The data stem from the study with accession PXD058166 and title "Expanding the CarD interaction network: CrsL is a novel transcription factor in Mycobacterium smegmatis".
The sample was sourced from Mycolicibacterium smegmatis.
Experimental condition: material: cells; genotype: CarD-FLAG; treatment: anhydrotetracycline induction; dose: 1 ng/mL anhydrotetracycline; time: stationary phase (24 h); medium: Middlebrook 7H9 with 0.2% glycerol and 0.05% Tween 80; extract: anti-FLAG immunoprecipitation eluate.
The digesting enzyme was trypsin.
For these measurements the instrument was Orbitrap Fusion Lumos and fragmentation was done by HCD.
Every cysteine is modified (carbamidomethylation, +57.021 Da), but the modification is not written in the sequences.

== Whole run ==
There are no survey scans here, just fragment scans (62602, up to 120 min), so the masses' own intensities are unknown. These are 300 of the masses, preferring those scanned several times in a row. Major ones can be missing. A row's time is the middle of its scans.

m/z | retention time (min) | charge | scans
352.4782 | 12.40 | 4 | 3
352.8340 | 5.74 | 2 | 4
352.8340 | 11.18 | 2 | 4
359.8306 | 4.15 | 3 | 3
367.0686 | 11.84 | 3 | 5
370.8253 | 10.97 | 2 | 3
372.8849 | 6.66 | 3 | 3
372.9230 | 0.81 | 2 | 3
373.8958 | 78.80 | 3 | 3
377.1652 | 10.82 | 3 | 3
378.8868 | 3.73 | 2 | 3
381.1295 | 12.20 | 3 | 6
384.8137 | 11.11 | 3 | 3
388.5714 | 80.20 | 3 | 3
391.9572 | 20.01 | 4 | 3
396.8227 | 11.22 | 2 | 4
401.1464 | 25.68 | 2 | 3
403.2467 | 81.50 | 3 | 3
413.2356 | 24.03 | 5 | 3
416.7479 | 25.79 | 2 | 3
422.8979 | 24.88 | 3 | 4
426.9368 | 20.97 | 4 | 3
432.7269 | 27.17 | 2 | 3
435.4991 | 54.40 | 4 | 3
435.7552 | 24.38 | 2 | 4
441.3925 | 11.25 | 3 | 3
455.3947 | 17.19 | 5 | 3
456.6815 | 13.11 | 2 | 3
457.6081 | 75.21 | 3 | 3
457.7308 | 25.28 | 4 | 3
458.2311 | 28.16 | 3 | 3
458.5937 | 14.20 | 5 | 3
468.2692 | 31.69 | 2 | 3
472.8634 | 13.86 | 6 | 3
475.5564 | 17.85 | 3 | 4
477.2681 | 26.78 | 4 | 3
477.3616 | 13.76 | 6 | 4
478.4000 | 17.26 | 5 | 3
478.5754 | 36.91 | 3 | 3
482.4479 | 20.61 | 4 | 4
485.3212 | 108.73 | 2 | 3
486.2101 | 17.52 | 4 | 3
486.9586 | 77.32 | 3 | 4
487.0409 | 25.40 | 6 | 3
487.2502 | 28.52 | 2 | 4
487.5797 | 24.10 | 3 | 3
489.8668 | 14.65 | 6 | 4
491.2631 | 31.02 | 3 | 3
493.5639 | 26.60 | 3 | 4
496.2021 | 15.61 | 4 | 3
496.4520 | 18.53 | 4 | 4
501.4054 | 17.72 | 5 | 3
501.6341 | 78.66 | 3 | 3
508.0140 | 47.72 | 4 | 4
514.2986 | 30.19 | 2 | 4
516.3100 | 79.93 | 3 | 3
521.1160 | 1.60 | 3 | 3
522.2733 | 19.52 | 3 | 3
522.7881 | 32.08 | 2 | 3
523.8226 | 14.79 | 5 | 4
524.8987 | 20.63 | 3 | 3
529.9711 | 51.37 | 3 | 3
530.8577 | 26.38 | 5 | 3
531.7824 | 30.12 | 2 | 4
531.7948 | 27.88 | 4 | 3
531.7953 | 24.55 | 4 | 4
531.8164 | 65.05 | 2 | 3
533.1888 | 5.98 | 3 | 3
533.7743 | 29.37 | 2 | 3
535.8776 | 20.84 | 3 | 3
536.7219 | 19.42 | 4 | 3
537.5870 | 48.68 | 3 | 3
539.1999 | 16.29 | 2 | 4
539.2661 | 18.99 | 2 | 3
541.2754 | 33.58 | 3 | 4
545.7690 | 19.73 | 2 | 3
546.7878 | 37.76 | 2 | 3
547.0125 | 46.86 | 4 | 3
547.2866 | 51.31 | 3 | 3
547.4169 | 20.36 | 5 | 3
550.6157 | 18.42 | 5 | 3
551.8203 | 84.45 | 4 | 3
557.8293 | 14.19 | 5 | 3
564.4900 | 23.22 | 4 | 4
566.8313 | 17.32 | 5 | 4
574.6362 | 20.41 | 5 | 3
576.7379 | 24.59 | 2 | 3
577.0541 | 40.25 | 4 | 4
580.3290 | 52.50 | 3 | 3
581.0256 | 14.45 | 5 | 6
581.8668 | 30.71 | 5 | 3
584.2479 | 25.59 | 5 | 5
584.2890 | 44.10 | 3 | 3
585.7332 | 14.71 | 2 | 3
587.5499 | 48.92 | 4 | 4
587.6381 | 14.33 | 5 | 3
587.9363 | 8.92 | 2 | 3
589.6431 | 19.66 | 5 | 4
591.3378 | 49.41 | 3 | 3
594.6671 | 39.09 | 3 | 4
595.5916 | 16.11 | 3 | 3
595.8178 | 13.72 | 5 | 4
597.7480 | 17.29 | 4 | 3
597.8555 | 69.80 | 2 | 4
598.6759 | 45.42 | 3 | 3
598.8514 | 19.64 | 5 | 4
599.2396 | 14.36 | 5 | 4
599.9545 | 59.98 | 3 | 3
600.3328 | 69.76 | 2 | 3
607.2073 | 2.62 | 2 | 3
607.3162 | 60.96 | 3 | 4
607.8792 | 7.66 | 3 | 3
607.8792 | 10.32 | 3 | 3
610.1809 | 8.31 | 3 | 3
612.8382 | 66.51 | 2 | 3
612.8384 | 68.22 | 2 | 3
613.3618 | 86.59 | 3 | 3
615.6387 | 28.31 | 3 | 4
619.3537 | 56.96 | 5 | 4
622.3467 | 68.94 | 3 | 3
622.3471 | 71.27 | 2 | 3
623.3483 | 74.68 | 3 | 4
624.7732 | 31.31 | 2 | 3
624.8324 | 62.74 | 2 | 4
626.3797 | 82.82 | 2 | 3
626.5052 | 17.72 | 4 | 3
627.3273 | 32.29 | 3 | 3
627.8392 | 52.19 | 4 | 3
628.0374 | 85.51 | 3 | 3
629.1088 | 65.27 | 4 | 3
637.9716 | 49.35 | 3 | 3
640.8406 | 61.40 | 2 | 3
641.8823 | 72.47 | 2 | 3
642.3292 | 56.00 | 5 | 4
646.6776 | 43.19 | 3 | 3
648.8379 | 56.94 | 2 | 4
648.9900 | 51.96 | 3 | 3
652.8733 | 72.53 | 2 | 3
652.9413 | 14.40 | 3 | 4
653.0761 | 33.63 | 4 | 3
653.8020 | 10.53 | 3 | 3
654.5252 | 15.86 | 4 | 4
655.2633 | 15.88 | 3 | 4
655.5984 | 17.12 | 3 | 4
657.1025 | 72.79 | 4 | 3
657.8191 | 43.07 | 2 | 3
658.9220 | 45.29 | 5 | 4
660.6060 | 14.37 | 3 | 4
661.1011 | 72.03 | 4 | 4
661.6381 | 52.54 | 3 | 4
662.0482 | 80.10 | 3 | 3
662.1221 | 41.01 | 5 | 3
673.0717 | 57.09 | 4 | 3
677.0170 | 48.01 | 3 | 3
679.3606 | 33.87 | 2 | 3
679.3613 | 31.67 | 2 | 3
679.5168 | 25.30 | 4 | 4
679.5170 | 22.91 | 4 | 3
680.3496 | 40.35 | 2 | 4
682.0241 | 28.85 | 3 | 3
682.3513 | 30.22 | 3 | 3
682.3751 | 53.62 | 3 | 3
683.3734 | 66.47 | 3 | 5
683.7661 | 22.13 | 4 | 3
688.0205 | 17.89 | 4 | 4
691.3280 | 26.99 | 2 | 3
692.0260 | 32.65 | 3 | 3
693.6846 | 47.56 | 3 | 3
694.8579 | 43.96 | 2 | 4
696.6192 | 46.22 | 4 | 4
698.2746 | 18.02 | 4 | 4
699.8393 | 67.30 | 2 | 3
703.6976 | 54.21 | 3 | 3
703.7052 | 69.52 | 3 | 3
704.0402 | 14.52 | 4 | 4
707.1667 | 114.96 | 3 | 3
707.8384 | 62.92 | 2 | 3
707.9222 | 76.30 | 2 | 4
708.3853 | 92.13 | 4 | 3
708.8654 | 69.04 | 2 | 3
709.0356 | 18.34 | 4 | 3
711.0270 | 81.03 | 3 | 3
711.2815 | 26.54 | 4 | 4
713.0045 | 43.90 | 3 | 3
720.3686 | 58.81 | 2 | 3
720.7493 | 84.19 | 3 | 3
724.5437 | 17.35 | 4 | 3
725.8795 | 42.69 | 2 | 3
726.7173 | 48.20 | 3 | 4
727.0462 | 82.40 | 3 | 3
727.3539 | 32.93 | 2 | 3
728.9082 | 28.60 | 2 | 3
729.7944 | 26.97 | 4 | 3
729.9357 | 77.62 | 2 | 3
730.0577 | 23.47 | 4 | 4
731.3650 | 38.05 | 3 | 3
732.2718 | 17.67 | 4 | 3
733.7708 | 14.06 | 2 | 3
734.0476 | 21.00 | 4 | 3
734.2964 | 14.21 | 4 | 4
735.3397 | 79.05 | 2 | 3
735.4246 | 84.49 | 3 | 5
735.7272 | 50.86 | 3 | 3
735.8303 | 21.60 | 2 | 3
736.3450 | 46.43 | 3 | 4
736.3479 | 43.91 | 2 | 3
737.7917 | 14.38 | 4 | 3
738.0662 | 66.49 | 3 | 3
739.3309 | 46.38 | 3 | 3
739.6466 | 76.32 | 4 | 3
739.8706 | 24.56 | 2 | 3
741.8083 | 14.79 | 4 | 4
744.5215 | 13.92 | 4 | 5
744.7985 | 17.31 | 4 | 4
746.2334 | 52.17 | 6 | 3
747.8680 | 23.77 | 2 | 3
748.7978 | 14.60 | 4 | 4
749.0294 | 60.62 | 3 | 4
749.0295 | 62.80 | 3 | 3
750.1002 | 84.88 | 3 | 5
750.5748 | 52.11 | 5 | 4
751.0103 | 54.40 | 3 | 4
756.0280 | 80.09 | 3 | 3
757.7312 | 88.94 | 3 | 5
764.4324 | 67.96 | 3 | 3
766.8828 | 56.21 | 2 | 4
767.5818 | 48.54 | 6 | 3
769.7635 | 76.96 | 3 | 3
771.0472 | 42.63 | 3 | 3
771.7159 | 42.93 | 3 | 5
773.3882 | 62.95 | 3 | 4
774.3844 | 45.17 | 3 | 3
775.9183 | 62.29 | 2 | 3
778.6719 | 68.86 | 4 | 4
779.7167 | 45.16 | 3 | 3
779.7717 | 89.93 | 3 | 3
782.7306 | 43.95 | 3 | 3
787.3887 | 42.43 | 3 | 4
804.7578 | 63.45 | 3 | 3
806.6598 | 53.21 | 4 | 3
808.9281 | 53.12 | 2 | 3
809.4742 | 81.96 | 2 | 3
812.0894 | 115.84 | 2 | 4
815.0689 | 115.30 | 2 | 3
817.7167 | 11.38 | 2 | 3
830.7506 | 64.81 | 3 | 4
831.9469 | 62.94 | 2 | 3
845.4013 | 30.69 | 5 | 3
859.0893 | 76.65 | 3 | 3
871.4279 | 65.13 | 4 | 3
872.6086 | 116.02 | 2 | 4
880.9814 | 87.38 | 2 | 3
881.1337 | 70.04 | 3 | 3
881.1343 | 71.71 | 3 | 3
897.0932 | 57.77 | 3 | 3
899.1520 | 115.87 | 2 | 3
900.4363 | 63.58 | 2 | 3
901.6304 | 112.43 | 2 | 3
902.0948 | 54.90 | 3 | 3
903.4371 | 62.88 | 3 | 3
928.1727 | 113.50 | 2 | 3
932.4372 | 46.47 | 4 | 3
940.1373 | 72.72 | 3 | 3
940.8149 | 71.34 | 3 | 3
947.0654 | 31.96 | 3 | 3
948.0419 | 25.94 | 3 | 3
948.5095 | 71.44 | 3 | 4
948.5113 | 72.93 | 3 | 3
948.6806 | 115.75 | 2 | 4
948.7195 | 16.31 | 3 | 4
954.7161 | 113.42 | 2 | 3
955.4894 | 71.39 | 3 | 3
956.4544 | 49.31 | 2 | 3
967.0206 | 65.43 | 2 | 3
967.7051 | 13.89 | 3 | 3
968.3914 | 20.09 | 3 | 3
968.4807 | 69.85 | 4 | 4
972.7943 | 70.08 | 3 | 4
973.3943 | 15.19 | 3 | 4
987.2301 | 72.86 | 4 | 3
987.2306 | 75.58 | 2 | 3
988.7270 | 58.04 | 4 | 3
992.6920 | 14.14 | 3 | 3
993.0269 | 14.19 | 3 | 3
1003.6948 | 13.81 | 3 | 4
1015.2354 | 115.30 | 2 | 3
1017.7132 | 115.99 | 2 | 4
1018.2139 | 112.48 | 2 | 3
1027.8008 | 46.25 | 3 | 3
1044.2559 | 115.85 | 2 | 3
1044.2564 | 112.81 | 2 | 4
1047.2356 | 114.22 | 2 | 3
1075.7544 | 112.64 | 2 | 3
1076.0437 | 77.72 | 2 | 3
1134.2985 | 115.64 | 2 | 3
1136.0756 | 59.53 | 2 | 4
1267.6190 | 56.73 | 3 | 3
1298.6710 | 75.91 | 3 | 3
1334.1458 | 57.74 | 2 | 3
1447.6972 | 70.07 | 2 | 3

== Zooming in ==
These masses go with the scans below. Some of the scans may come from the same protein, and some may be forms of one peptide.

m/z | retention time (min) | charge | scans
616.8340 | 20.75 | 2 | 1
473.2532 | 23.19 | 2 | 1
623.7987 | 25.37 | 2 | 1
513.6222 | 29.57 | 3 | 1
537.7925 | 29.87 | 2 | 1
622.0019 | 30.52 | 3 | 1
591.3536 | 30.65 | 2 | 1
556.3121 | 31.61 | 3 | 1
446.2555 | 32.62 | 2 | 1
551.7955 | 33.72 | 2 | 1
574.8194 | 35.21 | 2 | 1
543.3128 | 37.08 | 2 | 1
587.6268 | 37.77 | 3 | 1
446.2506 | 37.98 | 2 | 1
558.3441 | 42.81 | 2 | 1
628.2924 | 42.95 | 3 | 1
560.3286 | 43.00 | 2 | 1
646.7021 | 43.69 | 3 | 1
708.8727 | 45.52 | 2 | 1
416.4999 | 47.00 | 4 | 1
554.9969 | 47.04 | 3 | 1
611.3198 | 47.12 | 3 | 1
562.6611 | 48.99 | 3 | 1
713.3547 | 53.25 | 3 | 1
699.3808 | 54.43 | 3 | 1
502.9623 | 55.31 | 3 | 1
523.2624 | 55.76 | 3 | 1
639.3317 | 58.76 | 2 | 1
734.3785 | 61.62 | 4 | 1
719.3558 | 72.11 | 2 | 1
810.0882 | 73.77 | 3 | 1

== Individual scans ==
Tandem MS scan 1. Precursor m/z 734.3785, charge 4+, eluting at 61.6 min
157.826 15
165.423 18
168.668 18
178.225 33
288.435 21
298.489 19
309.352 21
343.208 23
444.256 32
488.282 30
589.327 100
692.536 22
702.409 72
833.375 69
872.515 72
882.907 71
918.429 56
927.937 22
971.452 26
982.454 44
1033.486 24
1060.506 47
Peak annotations:
- 488.282: y4
- 589.327: y5
- 702.409: y6
- 872.515: y8
- 833.375: b16^2+
- 882.907: b17^2+
- 918.429: b18^2+
- 982.454: b19^2+
- 1060.506: b21^2+
Proposed peptide: AEDDAAHAVAVVHTDYVAQVGLLTELAR
Estimated confidence: 90%

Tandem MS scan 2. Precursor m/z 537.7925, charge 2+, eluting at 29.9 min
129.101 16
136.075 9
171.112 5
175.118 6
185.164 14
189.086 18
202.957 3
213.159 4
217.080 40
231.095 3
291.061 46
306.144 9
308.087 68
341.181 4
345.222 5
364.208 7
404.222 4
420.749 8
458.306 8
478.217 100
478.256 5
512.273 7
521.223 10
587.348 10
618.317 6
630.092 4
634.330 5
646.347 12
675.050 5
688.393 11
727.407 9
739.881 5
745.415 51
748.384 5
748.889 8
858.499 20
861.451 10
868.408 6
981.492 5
Peak annotations:
- 175.118: y1
- 345.222: y3
- 458.306: y4
- 587.348: y5
- 688.393: y6
- 745.415: y7
- 858.499: y8
- 217.080: b2
- 727.407: y7-H2O
- 364.208: y7-H2O^2+
- 420.749: y8-H2O^2+
- 189.086: a2
Proposed peptide: SEIGTELAVR
Estimated confidence: 99%

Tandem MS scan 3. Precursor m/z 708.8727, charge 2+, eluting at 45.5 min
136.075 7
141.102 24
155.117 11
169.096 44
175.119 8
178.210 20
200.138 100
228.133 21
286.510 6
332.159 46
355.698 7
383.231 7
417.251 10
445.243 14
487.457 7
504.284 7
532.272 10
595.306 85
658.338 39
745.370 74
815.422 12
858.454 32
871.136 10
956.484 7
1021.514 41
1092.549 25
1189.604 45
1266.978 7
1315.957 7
Peak annotations:
- 658.338: y6
- 745.370: y7
- 858.454: y8
- 1021.514: y9
- 1092.549: y10
- 1189.604: y11
- 595.306: y11^2+
- 228.133: b2
- 200.138: a2
- 141.102: int(PA-CO)
- 169.096: int(PA)
- 332.159: int(PAY)
- 445.243: int(IPAY)
- 532.272: int(PAYLS)
- 136.075: immonium Y
Proposed peptide: NIPAYLSPDDLAK
Estimated confidence: 99%

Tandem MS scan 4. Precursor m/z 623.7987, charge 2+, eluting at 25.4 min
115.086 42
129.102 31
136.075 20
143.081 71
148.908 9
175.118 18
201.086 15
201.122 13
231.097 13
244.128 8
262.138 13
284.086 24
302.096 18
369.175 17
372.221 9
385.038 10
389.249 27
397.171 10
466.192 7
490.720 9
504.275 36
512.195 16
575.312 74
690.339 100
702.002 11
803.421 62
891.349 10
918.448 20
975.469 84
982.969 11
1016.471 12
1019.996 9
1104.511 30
Peak annotations:
- 175.118: y1
- 389.249: y3
- 504.275: y4
- 575.312: y5
- 690.339: y6
- 803.421: y7
- 918.448: y8
- 975.469: y9
- 1104.511: y10
- 143.081: b2
- 372.221: y3-NH3
- 115.086: a2
- 244.128: a3
- 201.086: int(AE)
- 284.086: int(EGD-H2O)
- 302.096: int(EGD)
Proposed peptide: AAEGDLDADTIR
Estimated confidence: 99%

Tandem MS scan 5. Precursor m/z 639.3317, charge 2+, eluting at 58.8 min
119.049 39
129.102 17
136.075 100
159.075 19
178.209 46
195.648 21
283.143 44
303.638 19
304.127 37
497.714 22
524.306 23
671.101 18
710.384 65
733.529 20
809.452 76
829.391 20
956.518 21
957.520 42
Peak annotations:
- 524.306: y4
- 710.384: y5
- 809.452: y6
- 956.518: y7
- 159.075: b2
- 129.102: y1-H2O
- 304.127: b3-H2O
- 136.075: immonium Y
Proposed peptide: ASYFVWTYLK
Estimated confidence: 99%

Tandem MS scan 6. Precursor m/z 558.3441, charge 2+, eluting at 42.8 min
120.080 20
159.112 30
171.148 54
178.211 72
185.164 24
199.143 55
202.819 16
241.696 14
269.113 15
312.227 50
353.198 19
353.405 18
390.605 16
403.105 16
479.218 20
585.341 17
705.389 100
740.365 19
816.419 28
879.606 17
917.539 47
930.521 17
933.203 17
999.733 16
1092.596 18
Peak annotations:
- 705.389: y6
- 353.198: y6^2+
- 917.539: y8
- 199.143: b2
- 312.227: b3
- 171.148: a2
Proposed peptide: VVIVPGLQYK
Estimated confidence: 90%

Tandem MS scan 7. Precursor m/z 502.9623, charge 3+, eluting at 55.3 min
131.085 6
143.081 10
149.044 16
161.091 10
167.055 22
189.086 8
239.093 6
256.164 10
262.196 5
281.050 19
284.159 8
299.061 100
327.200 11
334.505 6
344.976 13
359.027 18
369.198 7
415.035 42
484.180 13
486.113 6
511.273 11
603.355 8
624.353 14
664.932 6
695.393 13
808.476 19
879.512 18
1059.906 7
Peak annotations:
- 369.198: y3
- 511.273: y5
- 624.353: y6
- 695.393: y7
- 808.476: y8
- 879.512: y9
- 603.355: y13^2+
- 189.086: b2
- 284.159: b3-H2O
- 161.091: a2
- 256.164: int(IAA)
- 327.200: int(IAAA)
Proposed peptide: STIAAALALALAAHGR
Estimated confidence: 99%

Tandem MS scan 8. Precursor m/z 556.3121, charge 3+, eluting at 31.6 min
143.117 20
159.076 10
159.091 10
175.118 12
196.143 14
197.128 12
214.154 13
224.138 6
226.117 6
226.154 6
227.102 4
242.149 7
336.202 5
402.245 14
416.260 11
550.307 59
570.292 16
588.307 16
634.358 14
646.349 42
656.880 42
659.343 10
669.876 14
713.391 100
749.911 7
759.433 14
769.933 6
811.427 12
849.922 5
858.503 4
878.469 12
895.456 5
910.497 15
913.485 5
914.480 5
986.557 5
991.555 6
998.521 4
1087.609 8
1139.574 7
Peak annotations:
- 175.118: y1
- 402.245: y4
- 588.307: y6
- 659.343: y7
- 998.521: y10
- 634.358: y12^2+
- 669.876: y13^2+
- 713.391: y14^2+
- 769.933: y15^2+
- 242.149: b2
- 570.292: y6-H2O
- 224.138: b2-H2O
- 878.469: b8-NH3
- 991.555: b9-NH3
- 214.154: a2
- 550.307: parent-H2O^3+
- 159.076: int(SA)
- 227.102: int(PE)
Proposed peptide: QISALRPELAGEAGVR
Estimated confidence: 99%
Probably mixed in: GIADPKTQVITEGIAR (3+), giving y4 416.260, y6 646.349, y7 759.433, b8 811.427, y8 858.503, b9 910.497, y9 986.557, y10 1087.609

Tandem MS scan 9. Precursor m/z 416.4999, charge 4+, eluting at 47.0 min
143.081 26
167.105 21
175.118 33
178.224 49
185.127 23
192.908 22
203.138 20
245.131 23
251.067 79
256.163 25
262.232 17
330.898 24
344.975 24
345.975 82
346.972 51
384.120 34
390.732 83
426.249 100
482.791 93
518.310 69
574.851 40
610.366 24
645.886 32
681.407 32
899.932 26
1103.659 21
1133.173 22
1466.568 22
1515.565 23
Peak annotations:
- 175.118: y1
- 390.732: y7^2+
- 426.249: y8^2+
- 482.791: y9^2+
- 518.310: y10^2+
- 574.851: y11^2+
- 610.366: y12^2+
- 645.886: y13^2+
- 681.407: y14^2+
- 143.081: int(AA)
- 185.127: int(IA)
- 256.163: int(IAA)
Proposed peptide: STIAAALALALAAHGRR
Estimated confidence: 99%

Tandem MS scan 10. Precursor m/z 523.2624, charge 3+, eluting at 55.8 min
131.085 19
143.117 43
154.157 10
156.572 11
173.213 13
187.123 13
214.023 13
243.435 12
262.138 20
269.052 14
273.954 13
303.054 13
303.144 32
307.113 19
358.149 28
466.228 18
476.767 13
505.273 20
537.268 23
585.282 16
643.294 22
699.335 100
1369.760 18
Peak annotations:
- 262.138: y2
- 466.228: y4
- 537.268: y5
- 585.282: y10^2+
- 699.335: y12^2+
- 143.117: a2
Proposed peptide: GLLDRFAEEAGFDK
Estimated confidence: 90%

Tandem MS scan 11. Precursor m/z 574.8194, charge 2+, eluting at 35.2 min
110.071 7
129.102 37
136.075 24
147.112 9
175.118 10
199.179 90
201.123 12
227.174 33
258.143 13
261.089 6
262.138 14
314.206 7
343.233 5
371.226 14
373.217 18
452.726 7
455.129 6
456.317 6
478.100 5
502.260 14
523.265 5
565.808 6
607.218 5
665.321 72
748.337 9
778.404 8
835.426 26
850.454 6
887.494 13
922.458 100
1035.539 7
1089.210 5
Peak annotations:
- 175.118: y1
- 373.217: y3
- 502.260: y4
- 665.321: y5
- 778.404: y6
- 835.426: y7
- 922.458: y8
- 1035.539: y9
- 227.174: b2
- 314.206: b3
- 371.226: b4
- 452.726: y8-H2O^2+
- 199.179: a2
- 343.233: a4
- 565.808: parent-H2O^2+
- 201.123: int(LS)
- 258.143: int(LSG)
- 136.075: immonium Y
Proposed peptide: LLSGIYEPTR
Estimated confidence: 99%

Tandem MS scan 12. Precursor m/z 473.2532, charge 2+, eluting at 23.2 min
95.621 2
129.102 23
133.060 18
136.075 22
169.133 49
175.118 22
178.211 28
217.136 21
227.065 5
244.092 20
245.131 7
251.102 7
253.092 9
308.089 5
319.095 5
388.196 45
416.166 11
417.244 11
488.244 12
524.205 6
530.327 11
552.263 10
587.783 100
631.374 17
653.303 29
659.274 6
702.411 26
Peak annotations:
- 175.118: y1
- 417.244: y3
- 530.327: y4
- 631.374: y5
- 702.411: y6
- 244.092: b2
- 227.065: b2-NH3
Proposed peptide: DQATLIER
Estimated confidence: 95%

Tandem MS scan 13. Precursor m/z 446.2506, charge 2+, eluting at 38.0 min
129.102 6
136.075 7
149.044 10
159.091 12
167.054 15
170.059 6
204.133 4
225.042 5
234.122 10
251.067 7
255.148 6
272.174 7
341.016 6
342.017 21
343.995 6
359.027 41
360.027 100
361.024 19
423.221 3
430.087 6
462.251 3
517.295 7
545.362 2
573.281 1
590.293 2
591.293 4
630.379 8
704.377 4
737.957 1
Peak annotations:
- 204.133: y2
- 517.295: y5
- 630.379: y6
- 129.102: y1-H2O
- 234.122: a2
Proposed peptide: NFIEALGK
Estimated confidence: 90%

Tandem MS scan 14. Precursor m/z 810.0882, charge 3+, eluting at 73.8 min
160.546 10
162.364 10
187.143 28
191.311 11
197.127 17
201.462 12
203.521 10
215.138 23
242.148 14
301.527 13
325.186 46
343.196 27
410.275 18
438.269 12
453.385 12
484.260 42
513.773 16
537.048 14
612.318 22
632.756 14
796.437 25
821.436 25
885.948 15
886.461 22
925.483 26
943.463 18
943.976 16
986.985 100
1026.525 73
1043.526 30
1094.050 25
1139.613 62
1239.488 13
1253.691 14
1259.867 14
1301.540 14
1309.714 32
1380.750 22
Peak annotations:
- 484.260: y4
- 612.318: y5
- 796.437: y7
- 925.483: y8
- 1026.525: y9
- 1139.613: y10
- 1309.714: y12
- 1380.750: y13
- 821.436: y15^2+
- 885.948: y16^2+
- 943.463: y17^2+
- 986.985: y18^2+
- 1043.526: y19^2+
- 1094.050: y20^2+
- 242.148: b3
- 343.196: b4
- 325.186: b4-H2O
- 438.269: b5-H2O
- 187.143: int(IT-CO)
- 197.127: int(IT-H2O)
- 215.138: int(IT)
Proposed peptide: AGITLSDENFAGLLTEAIQHATR
Estimated confidence: 99%

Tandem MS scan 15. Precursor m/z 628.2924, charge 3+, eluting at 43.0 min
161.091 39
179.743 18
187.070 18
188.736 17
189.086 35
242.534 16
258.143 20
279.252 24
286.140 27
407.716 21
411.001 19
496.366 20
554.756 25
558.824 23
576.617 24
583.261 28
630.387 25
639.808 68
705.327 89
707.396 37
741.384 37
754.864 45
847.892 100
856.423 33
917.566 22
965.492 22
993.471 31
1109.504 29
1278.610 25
Peak annotations:
- 741.384: y7
- 856.423: y8
- 993.471: y9
- 554.756: y10^2+
- 1278.610: y12
- 639.808: y12^2+
- 705.327: y13^2+
- 754.864: y14^2+
- 847.892: y16^2+
- 189.086: b2
- 161.091: a2
- 187.070: int(GE)
- 286.140: int(GEV)
Proposed peptide: STGEVMGIDHDFGTAFAK
Estimated confidence: 90%

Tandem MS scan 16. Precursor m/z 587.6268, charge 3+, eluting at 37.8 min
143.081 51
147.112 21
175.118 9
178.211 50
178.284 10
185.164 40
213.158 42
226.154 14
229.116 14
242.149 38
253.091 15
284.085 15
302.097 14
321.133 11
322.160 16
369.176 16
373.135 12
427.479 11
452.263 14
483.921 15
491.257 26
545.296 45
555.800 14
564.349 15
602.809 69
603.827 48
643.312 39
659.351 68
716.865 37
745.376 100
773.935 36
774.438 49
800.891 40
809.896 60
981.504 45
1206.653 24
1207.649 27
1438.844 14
Peak annotations:
- 147.112: y1
- 452.263: y8^2+
- 545.296: y10^2+
- 602.809: y11^2+
- 659.351: y12^2+
- 716.865: y13^2+
- 745.376: y14^2+
- 809.896: y15^2+
- 143.081: b2
- 800.891: y15-H2O^2+
- 229.116: int(DL)
- 284.085: int(EGD-H2O)
- 302.097: int(EGD)
- 373.135: int(AEGD)
Proposed peptide: AAEGDLDADTIRADLSK
Estimated confidence: 99%

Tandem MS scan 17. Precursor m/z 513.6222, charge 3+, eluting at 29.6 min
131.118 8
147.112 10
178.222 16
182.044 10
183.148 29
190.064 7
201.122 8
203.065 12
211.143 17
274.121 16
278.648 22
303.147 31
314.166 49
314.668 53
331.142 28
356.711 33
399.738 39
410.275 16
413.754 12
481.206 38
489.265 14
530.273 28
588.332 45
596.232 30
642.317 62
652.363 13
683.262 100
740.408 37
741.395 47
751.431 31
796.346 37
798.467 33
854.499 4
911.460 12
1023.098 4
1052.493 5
Peak annotations:
- 147.112: y1
- 489.265: y5
- 588.332: y6
- 798.467: y8
- 399.738: y8^2+
- 642.317: b6
- 314.166: y3-NH3
Proposed peptide: RLEDAGVPIVGTSPK
Estimated confidence: 90%

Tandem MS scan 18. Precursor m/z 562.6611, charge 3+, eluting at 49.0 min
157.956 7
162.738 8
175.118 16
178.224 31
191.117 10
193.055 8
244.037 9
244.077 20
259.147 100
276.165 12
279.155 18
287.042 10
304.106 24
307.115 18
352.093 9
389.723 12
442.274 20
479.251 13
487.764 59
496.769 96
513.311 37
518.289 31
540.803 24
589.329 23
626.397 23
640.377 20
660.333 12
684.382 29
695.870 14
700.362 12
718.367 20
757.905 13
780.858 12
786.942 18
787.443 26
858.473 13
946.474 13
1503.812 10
Peak annotations:
- 175.118: y1
- 442.274: y4
- 513.311: y5
- 626.397: y6
- 640.377: b6
- 787.443: b7
- 858.473: b8
- 191.117: b4-NH3^2+
Proposed peptide: RIGAIEFATTIAPGLR
Estimated confidence: 90%

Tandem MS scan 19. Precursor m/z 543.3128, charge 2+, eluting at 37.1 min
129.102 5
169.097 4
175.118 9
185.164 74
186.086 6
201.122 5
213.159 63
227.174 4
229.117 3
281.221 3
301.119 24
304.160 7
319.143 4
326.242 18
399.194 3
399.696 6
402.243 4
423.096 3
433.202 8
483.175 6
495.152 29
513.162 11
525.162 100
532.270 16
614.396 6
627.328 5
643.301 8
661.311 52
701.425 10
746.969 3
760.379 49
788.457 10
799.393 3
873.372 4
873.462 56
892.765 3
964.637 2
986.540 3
Peak annotations:
- 175.118: y1
- 304.160: y2
- 433.202: y3
- 532.270: y4
- 661.311: y5
- 760.379: y6
- 873.462: y7
- 986.540: y8
- 213.159: b2
- 326.242: b3
- 643.301: y5-H2O
- 185.164: a2
- 201.122: int(VE-CO)
- 227.174: int(LL)
- 229.117: int(VE)
Proposed peptide: VLLVEVEER
Estimated confidence: 99%

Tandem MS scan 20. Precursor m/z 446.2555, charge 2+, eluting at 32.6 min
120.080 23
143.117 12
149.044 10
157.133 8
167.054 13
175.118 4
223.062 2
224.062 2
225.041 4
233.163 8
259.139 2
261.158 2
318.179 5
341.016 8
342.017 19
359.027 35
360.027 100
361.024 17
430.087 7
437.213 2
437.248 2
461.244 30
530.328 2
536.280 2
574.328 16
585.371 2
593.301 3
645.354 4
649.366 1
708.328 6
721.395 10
Peak annotations:
- 175.118: y1
- 461.244: y4
- 574.328: y5
- 721.395: y6
- 318.179: b3
- 259.139: y2-NH3
- 143.117: a2
- 437.248: parent-H2O^2+
- 120.080: immonium F
Proposed peptide: GLFLGQTR
Estimated confidence: 85%
Other possibilities: another sequence or form - 15%

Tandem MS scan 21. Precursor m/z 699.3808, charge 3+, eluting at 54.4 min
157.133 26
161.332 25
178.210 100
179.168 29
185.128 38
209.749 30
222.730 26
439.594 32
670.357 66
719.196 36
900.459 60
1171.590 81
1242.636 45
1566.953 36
Peak annotations:
- 1171.590: y10
- 1242.636: y11
- 185.128: b2
- 157.133: a2
Proposed peptide: LALAATAELAGTADELKFYK
Estimated confidence: 60%
Other possibilities: another sequence or form - 40%

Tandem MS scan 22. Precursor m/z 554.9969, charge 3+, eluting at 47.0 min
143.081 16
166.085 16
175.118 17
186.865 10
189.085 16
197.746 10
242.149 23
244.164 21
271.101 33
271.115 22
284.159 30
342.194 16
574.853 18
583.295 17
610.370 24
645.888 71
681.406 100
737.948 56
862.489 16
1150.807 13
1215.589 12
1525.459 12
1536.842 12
Same neutral mass as scan 9, at another charge and at about the same time. Recurring here: that scan's y1, y11^2+, y12^2+, y13^2+ and y14^2+.
Peak annotations:
- 175.118: y1
- 574.853: y11^2+
- 610.370: y12^2+
- 645.888: y13^2+
- 681.406: y14^2+
- 737.948: y15^2+
- 189.085: b2
- 284.159: b3-H2O
- 143.081: int(AA)
Proposed peptide: STIAAALALALAAHGRR
Estimated confidence: 90%

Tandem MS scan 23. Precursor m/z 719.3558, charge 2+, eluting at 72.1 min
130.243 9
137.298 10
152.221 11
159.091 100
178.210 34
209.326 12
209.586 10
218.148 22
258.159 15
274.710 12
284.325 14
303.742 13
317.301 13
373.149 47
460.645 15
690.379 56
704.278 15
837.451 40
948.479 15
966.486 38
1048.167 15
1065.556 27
Peak annotations:
- 218.148: y2
- 690.379: y6
- 837.451: y7
- 966.486: y8
- 1065.556: y9
- 373.149: b3
- 948.479: y8-H2O
- 159.091: immonium W
Proposed peptide: DAWVEFPIFDAK
Estimated confidence: 90%

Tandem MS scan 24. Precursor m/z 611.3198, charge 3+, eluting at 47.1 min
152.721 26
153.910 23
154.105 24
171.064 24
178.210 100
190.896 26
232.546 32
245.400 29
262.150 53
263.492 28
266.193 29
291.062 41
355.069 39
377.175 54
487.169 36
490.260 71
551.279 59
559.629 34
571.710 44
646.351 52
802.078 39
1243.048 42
Peak annotations:
- 262.150: y2
- 377.175: y3
- 490.260: y4
- 646.351: y6
Proposed peptide: FAGGLHLAGFNTGVIDSR
Estimated confidence: 60%
Other possibilities: another sequence or form - 40%

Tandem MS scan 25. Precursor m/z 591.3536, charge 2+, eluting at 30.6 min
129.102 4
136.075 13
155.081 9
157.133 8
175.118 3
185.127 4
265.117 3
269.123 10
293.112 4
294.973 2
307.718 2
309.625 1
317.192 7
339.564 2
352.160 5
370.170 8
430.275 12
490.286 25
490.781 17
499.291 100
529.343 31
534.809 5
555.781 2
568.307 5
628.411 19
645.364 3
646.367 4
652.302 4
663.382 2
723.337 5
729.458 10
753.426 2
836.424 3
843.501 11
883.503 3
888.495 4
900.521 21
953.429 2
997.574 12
Peak annotations:
- 175.118: y1
- 317.192: y3
- 430.275: y4
- 529.343: y5
- 628.411: y6
- 729.458: y7
- 843.501: y8
- 900.521: y9
- 997.574: y10
- 499.291: y10^2+
- 534.809: y11^2+
- 185.127: b2
- 883.503: y9-NH3
- 490.286: y10-H2O^2+
- 490.781: y10-NH3^2+
- 157.133: a2
- 155.081: int(PG)
- 269.123: int(PGN)
- 370.170: int(PGNT)
- 568.307: int(PGNTVV)
Proposed peptide: LAPGNTVVLAAR
Estimated confidence: 99%

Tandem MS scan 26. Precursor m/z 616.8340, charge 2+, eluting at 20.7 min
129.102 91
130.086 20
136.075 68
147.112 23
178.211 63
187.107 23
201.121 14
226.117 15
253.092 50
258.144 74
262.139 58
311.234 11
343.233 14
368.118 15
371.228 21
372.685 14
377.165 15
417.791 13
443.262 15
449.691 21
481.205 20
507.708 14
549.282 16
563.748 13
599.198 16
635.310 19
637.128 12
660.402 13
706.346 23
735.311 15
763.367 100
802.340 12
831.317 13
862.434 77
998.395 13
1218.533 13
Peak annotations:
- 635.310: y6
- 706.346: y7
- 763.367: y8
- 862.434: y9
- 187.107: b2
- 258.144: b3
- 371.228: b4
- 343.233: a4
Proposed peptide: SVAIVGASANTSR
Estimated confidence: 99%

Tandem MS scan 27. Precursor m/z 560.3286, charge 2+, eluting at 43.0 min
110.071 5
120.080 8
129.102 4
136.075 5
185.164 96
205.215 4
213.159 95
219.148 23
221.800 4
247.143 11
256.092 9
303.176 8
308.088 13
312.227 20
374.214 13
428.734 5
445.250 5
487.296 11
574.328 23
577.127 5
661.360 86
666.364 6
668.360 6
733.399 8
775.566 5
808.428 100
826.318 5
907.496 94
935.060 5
Peak annotations:
- 303.176: y3
- 374.214: y4
- 487.296: y5
- 574.328: y6
- 661.360: y7
- 808.428: y8
- 907.496: y9
- 213.159: b2
- 312.227: b3
- 445.250: y9-H2O^2+
- 185.164: a2
- 219.148: int(VF-CO)
- 247.143: int(VF)
- 120.080: immonium F
Proposed peptide: LVVFSSIAGAR
Estimated confidence: 99%

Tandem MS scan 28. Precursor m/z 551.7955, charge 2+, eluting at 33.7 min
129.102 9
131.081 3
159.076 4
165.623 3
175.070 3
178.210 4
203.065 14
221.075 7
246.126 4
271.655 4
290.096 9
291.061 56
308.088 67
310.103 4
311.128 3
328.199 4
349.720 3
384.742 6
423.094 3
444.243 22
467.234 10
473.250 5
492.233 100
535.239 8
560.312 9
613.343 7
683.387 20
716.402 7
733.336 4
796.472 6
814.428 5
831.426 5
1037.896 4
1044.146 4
Peak annotations:
- 560.312: y5
- 716.402: y7
- 831.426: y8
- 159.076: b2
- 271.655: y5-H2O^2+
- 131.081: a2
Proposed peptide: SALDGVANLSR
Estimated confidence: 90%

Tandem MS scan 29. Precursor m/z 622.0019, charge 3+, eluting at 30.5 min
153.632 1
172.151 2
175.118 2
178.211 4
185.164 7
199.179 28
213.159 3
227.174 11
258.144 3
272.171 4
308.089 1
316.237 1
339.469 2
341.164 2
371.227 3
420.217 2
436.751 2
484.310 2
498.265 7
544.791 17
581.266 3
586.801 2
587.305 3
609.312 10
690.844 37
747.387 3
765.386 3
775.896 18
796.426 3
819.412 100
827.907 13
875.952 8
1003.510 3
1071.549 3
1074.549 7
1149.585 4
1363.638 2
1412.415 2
Compared with scan 11, this peptide measures about 715.36 Da heavier. Shared peaks include that scan's b2, b4 and y1.
Peak annotations:
- 175.118: y1
- 544.791: y11^2+
- 609.312: y12^2+
- 690.844: y13^2+
- 747.387: y14^2+
- 775.896: y15^2+
- 819.412: y16^2+
- 875.952: y17^2+
- 227.174: b2
- 371.227: b4
- 484.310: b5
- 1071.549: y11-NH3
- 199.179: a2
- 258.144: int(LSG)
Proposed peptide: LLSGIYEPTRGSATVSGR
Estimated confidence: 90%

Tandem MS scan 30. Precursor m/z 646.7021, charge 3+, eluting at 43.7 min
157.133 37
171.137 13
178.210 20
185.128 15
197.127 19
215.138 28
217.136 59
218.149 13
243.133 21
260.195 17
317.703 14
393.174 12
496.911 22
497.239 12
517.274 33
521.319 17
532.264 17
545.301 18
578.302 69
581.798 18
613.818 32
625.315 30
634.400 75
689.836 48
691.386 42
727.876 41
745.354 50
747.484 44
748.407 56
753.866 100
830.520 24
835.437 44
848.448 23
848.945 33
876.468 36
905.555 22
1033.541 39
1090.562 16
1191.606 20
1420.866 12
Peak annotations:
- 578.302: y6
- 691.386: y7
- 748.407: y8
- 835.437: y9
- 1033.541: y11
- 517.274: y11^2+
- 1090.562: y12
- 1191.606: y13
- 521.319: b5
- 634.400: b6
- 317.703: b6^2+
- 747.484: b7
- 905.555: b9
- 830.520: b8-H2O
- 157.133: int(AL-CO)
- 185.128: int(AL)
- 197.127: int(PV)
- 215.138: int(IT)
Proposed peptide: PRPVALITGPTSGLGAGFAR
Estimated confidence: 90%

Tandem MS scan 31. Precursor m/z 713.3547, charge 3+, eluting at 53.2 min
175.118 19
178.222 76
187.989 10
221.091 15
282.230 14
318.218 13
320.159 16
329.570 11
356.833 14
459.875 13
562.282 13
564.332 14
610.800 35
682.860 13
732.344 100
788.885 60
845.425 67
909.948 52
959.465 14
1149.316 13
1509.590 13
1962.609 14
Peak annotations:
- 175.118: y1
- 610.800: y10^2+
- 732.344: y13^2+
- 788.885: y14^2+
- 845.425: y15^2+
- 909.948: y16^2+
- 221.091: b2
- 320.159: b3
- 562.282: b5
Proposed peptide: YGVELIGADFEAIQRGEDR
Estimated confidence: 90%

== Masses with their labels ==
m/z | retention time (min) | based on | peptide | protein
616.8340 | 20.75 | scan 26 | SVAIVGASANTSR | CoA binding domain protein (I7FVU5)
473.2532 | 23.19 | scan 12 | DQATLIER | Uncharacterized protein (I7F7Z3)
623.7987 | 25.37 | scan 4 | AAEGDLDADTIR | Anion-transporting ATPase (I7FME3)
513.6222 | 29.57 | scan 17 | RLEDAGVPIVGTSPK | carB
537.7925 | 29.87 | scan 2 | SEIGTELAVR | Short chain dehydrogenase (A0QZ32)
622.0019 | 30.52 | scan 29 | LLSGIYEPTRGSATVSGR | rfbE
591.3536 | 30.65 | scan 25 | LAPGNTVVLAAR | Short chain dehydrogenase (A0QZ32)
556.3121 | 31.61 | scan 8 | QISALRPELAGEAGVR | carB
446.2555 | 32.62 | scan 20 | GLFLGQTR | rfbE
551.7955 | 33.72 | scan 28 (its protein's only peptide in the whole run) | SALDGVANLSR | mce4C (rests on one peptide)
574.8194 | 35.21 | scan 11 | LLSGIYEPTR | rfbE
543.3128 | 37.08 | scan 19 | VLLVEVEER | Anion-transporting ATPase (I7FME3)
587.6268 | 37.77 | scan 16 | AAEGDLDADTIRADLSK | Anion-transporting ATPase (I7FME3)
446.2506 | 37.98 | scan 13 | NFIEALGK | carB
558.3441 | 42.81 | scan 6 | VVIVPGLQYK | Dehydrogenase (A0QQF5)
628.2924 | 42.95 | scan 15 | STGEVMGIDHDFGTAFAK | carB
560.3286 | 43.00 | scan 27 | LVVFSSIAGAR | Short chain dehydrogenase (A0QZ32)
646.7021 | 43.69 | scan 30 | PRPVALITGPTSGLGAGFAR | Dehydrogenase (A0QQF5)
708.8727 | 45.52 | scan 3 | NIPAYLSPDDLAK | Anion-transporting ATPase (I7FME3)
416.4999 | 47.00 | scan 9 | STIAAALALALAAHGRR | Anion-transporting ATPase (I7FME3)
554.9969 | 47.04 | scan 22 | STIAAALALALAAHGRR | Anion-transporting ATPase (I7FME3)
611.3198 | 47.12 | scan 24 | FAGGLHLAGFNTGVIDSR (uncertain) | CoA binding domain protein (I7FVU5), if the peptide is right
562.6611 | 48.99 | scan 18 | RIGAIEFATTIAPGLR | Anion-transporting ATPase (I7FME3)
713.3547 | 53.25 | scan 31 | YGVELIGADFEAIQRGEDR | carB
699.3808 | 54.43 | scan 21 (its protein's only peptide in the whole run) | LALAATAELAGTADELKFYK (uncertain) | pknG, if the peptide is right (rests on one peptide)
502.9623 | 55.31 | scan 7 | STIAAALALALAAHGR | Anion-transporting ATPase (I7FME3)
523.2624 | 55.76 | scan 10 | GLLDRFAEEAGFDK | Uncharacterized protein (I7F7Z3)
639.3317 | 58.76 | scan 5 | ASYFVWTYLK | CoA binding domain protein (I7FVU5)
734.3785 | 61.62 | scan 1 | AEDDAAHAVAVVHTDYVAQVGLLTELAR | Short chain dehydrogenase (A0QZ32)
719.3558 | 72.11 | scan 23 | DAWVEFPIFDAK | rfbE
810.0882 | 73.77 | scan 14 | AGITLSDENFAGLLTEAIQHATR | Anion-transporting ATPase (I7FME3)

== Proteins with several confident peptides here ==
- Scans 1, 2, 25 and 27: 4 peptides of Short chain dehydrogenase (MSMEG_3879, A0QZ32). These scans cover residues 19-40, 103-130 and 140-150 of its 252 residues.
- Scans 3, 4, 7, 9, 14, 16, 18, 19 and 22: 8 peptides of Anion-transporting ATPase (MSMEI_6033, I7FME3). These scans cover residues 34-59, 117-132 and 246-298 of its 344 residues.
- Scans 5 and 26: 2 peptides of CoA binding domain protein (MSMEI_0231, I7FVU5). These scans cover residues 16-38 of its 156 residues. Scan 24 may belong here too.
- Scans 6 and 30: 2 peptides of Dehydrogenase (MSMEG_0737, A0QQF5). These scans cover residues 2-21 and 221-230 of its 258 residues.
- Scans 8, 13, 15, 17 and 31: 5 peptides of Carbamoyl phosphate synthase large chain (carB, A0QWS5). These scans cover residues 116-134, 394-401, 501-516, 667-681 and 942-959 of its 1115 residues.
- Scans 10 and 12: 2 peptides of Uncharacterized protein (MSMEI_1229, I7F7Z3). These scans cover residues 226-239 and 252-259 of its 512 residues.
- Scans 11, 20, 23 and 29: 4 peptides of O-antigen/lipopolysaccharide ABC transporter ATP-binding protein RfbE (rfbE, I7GGD1). These scans cover residues 13-24, 82-99 and 124-131 of its 269 residues.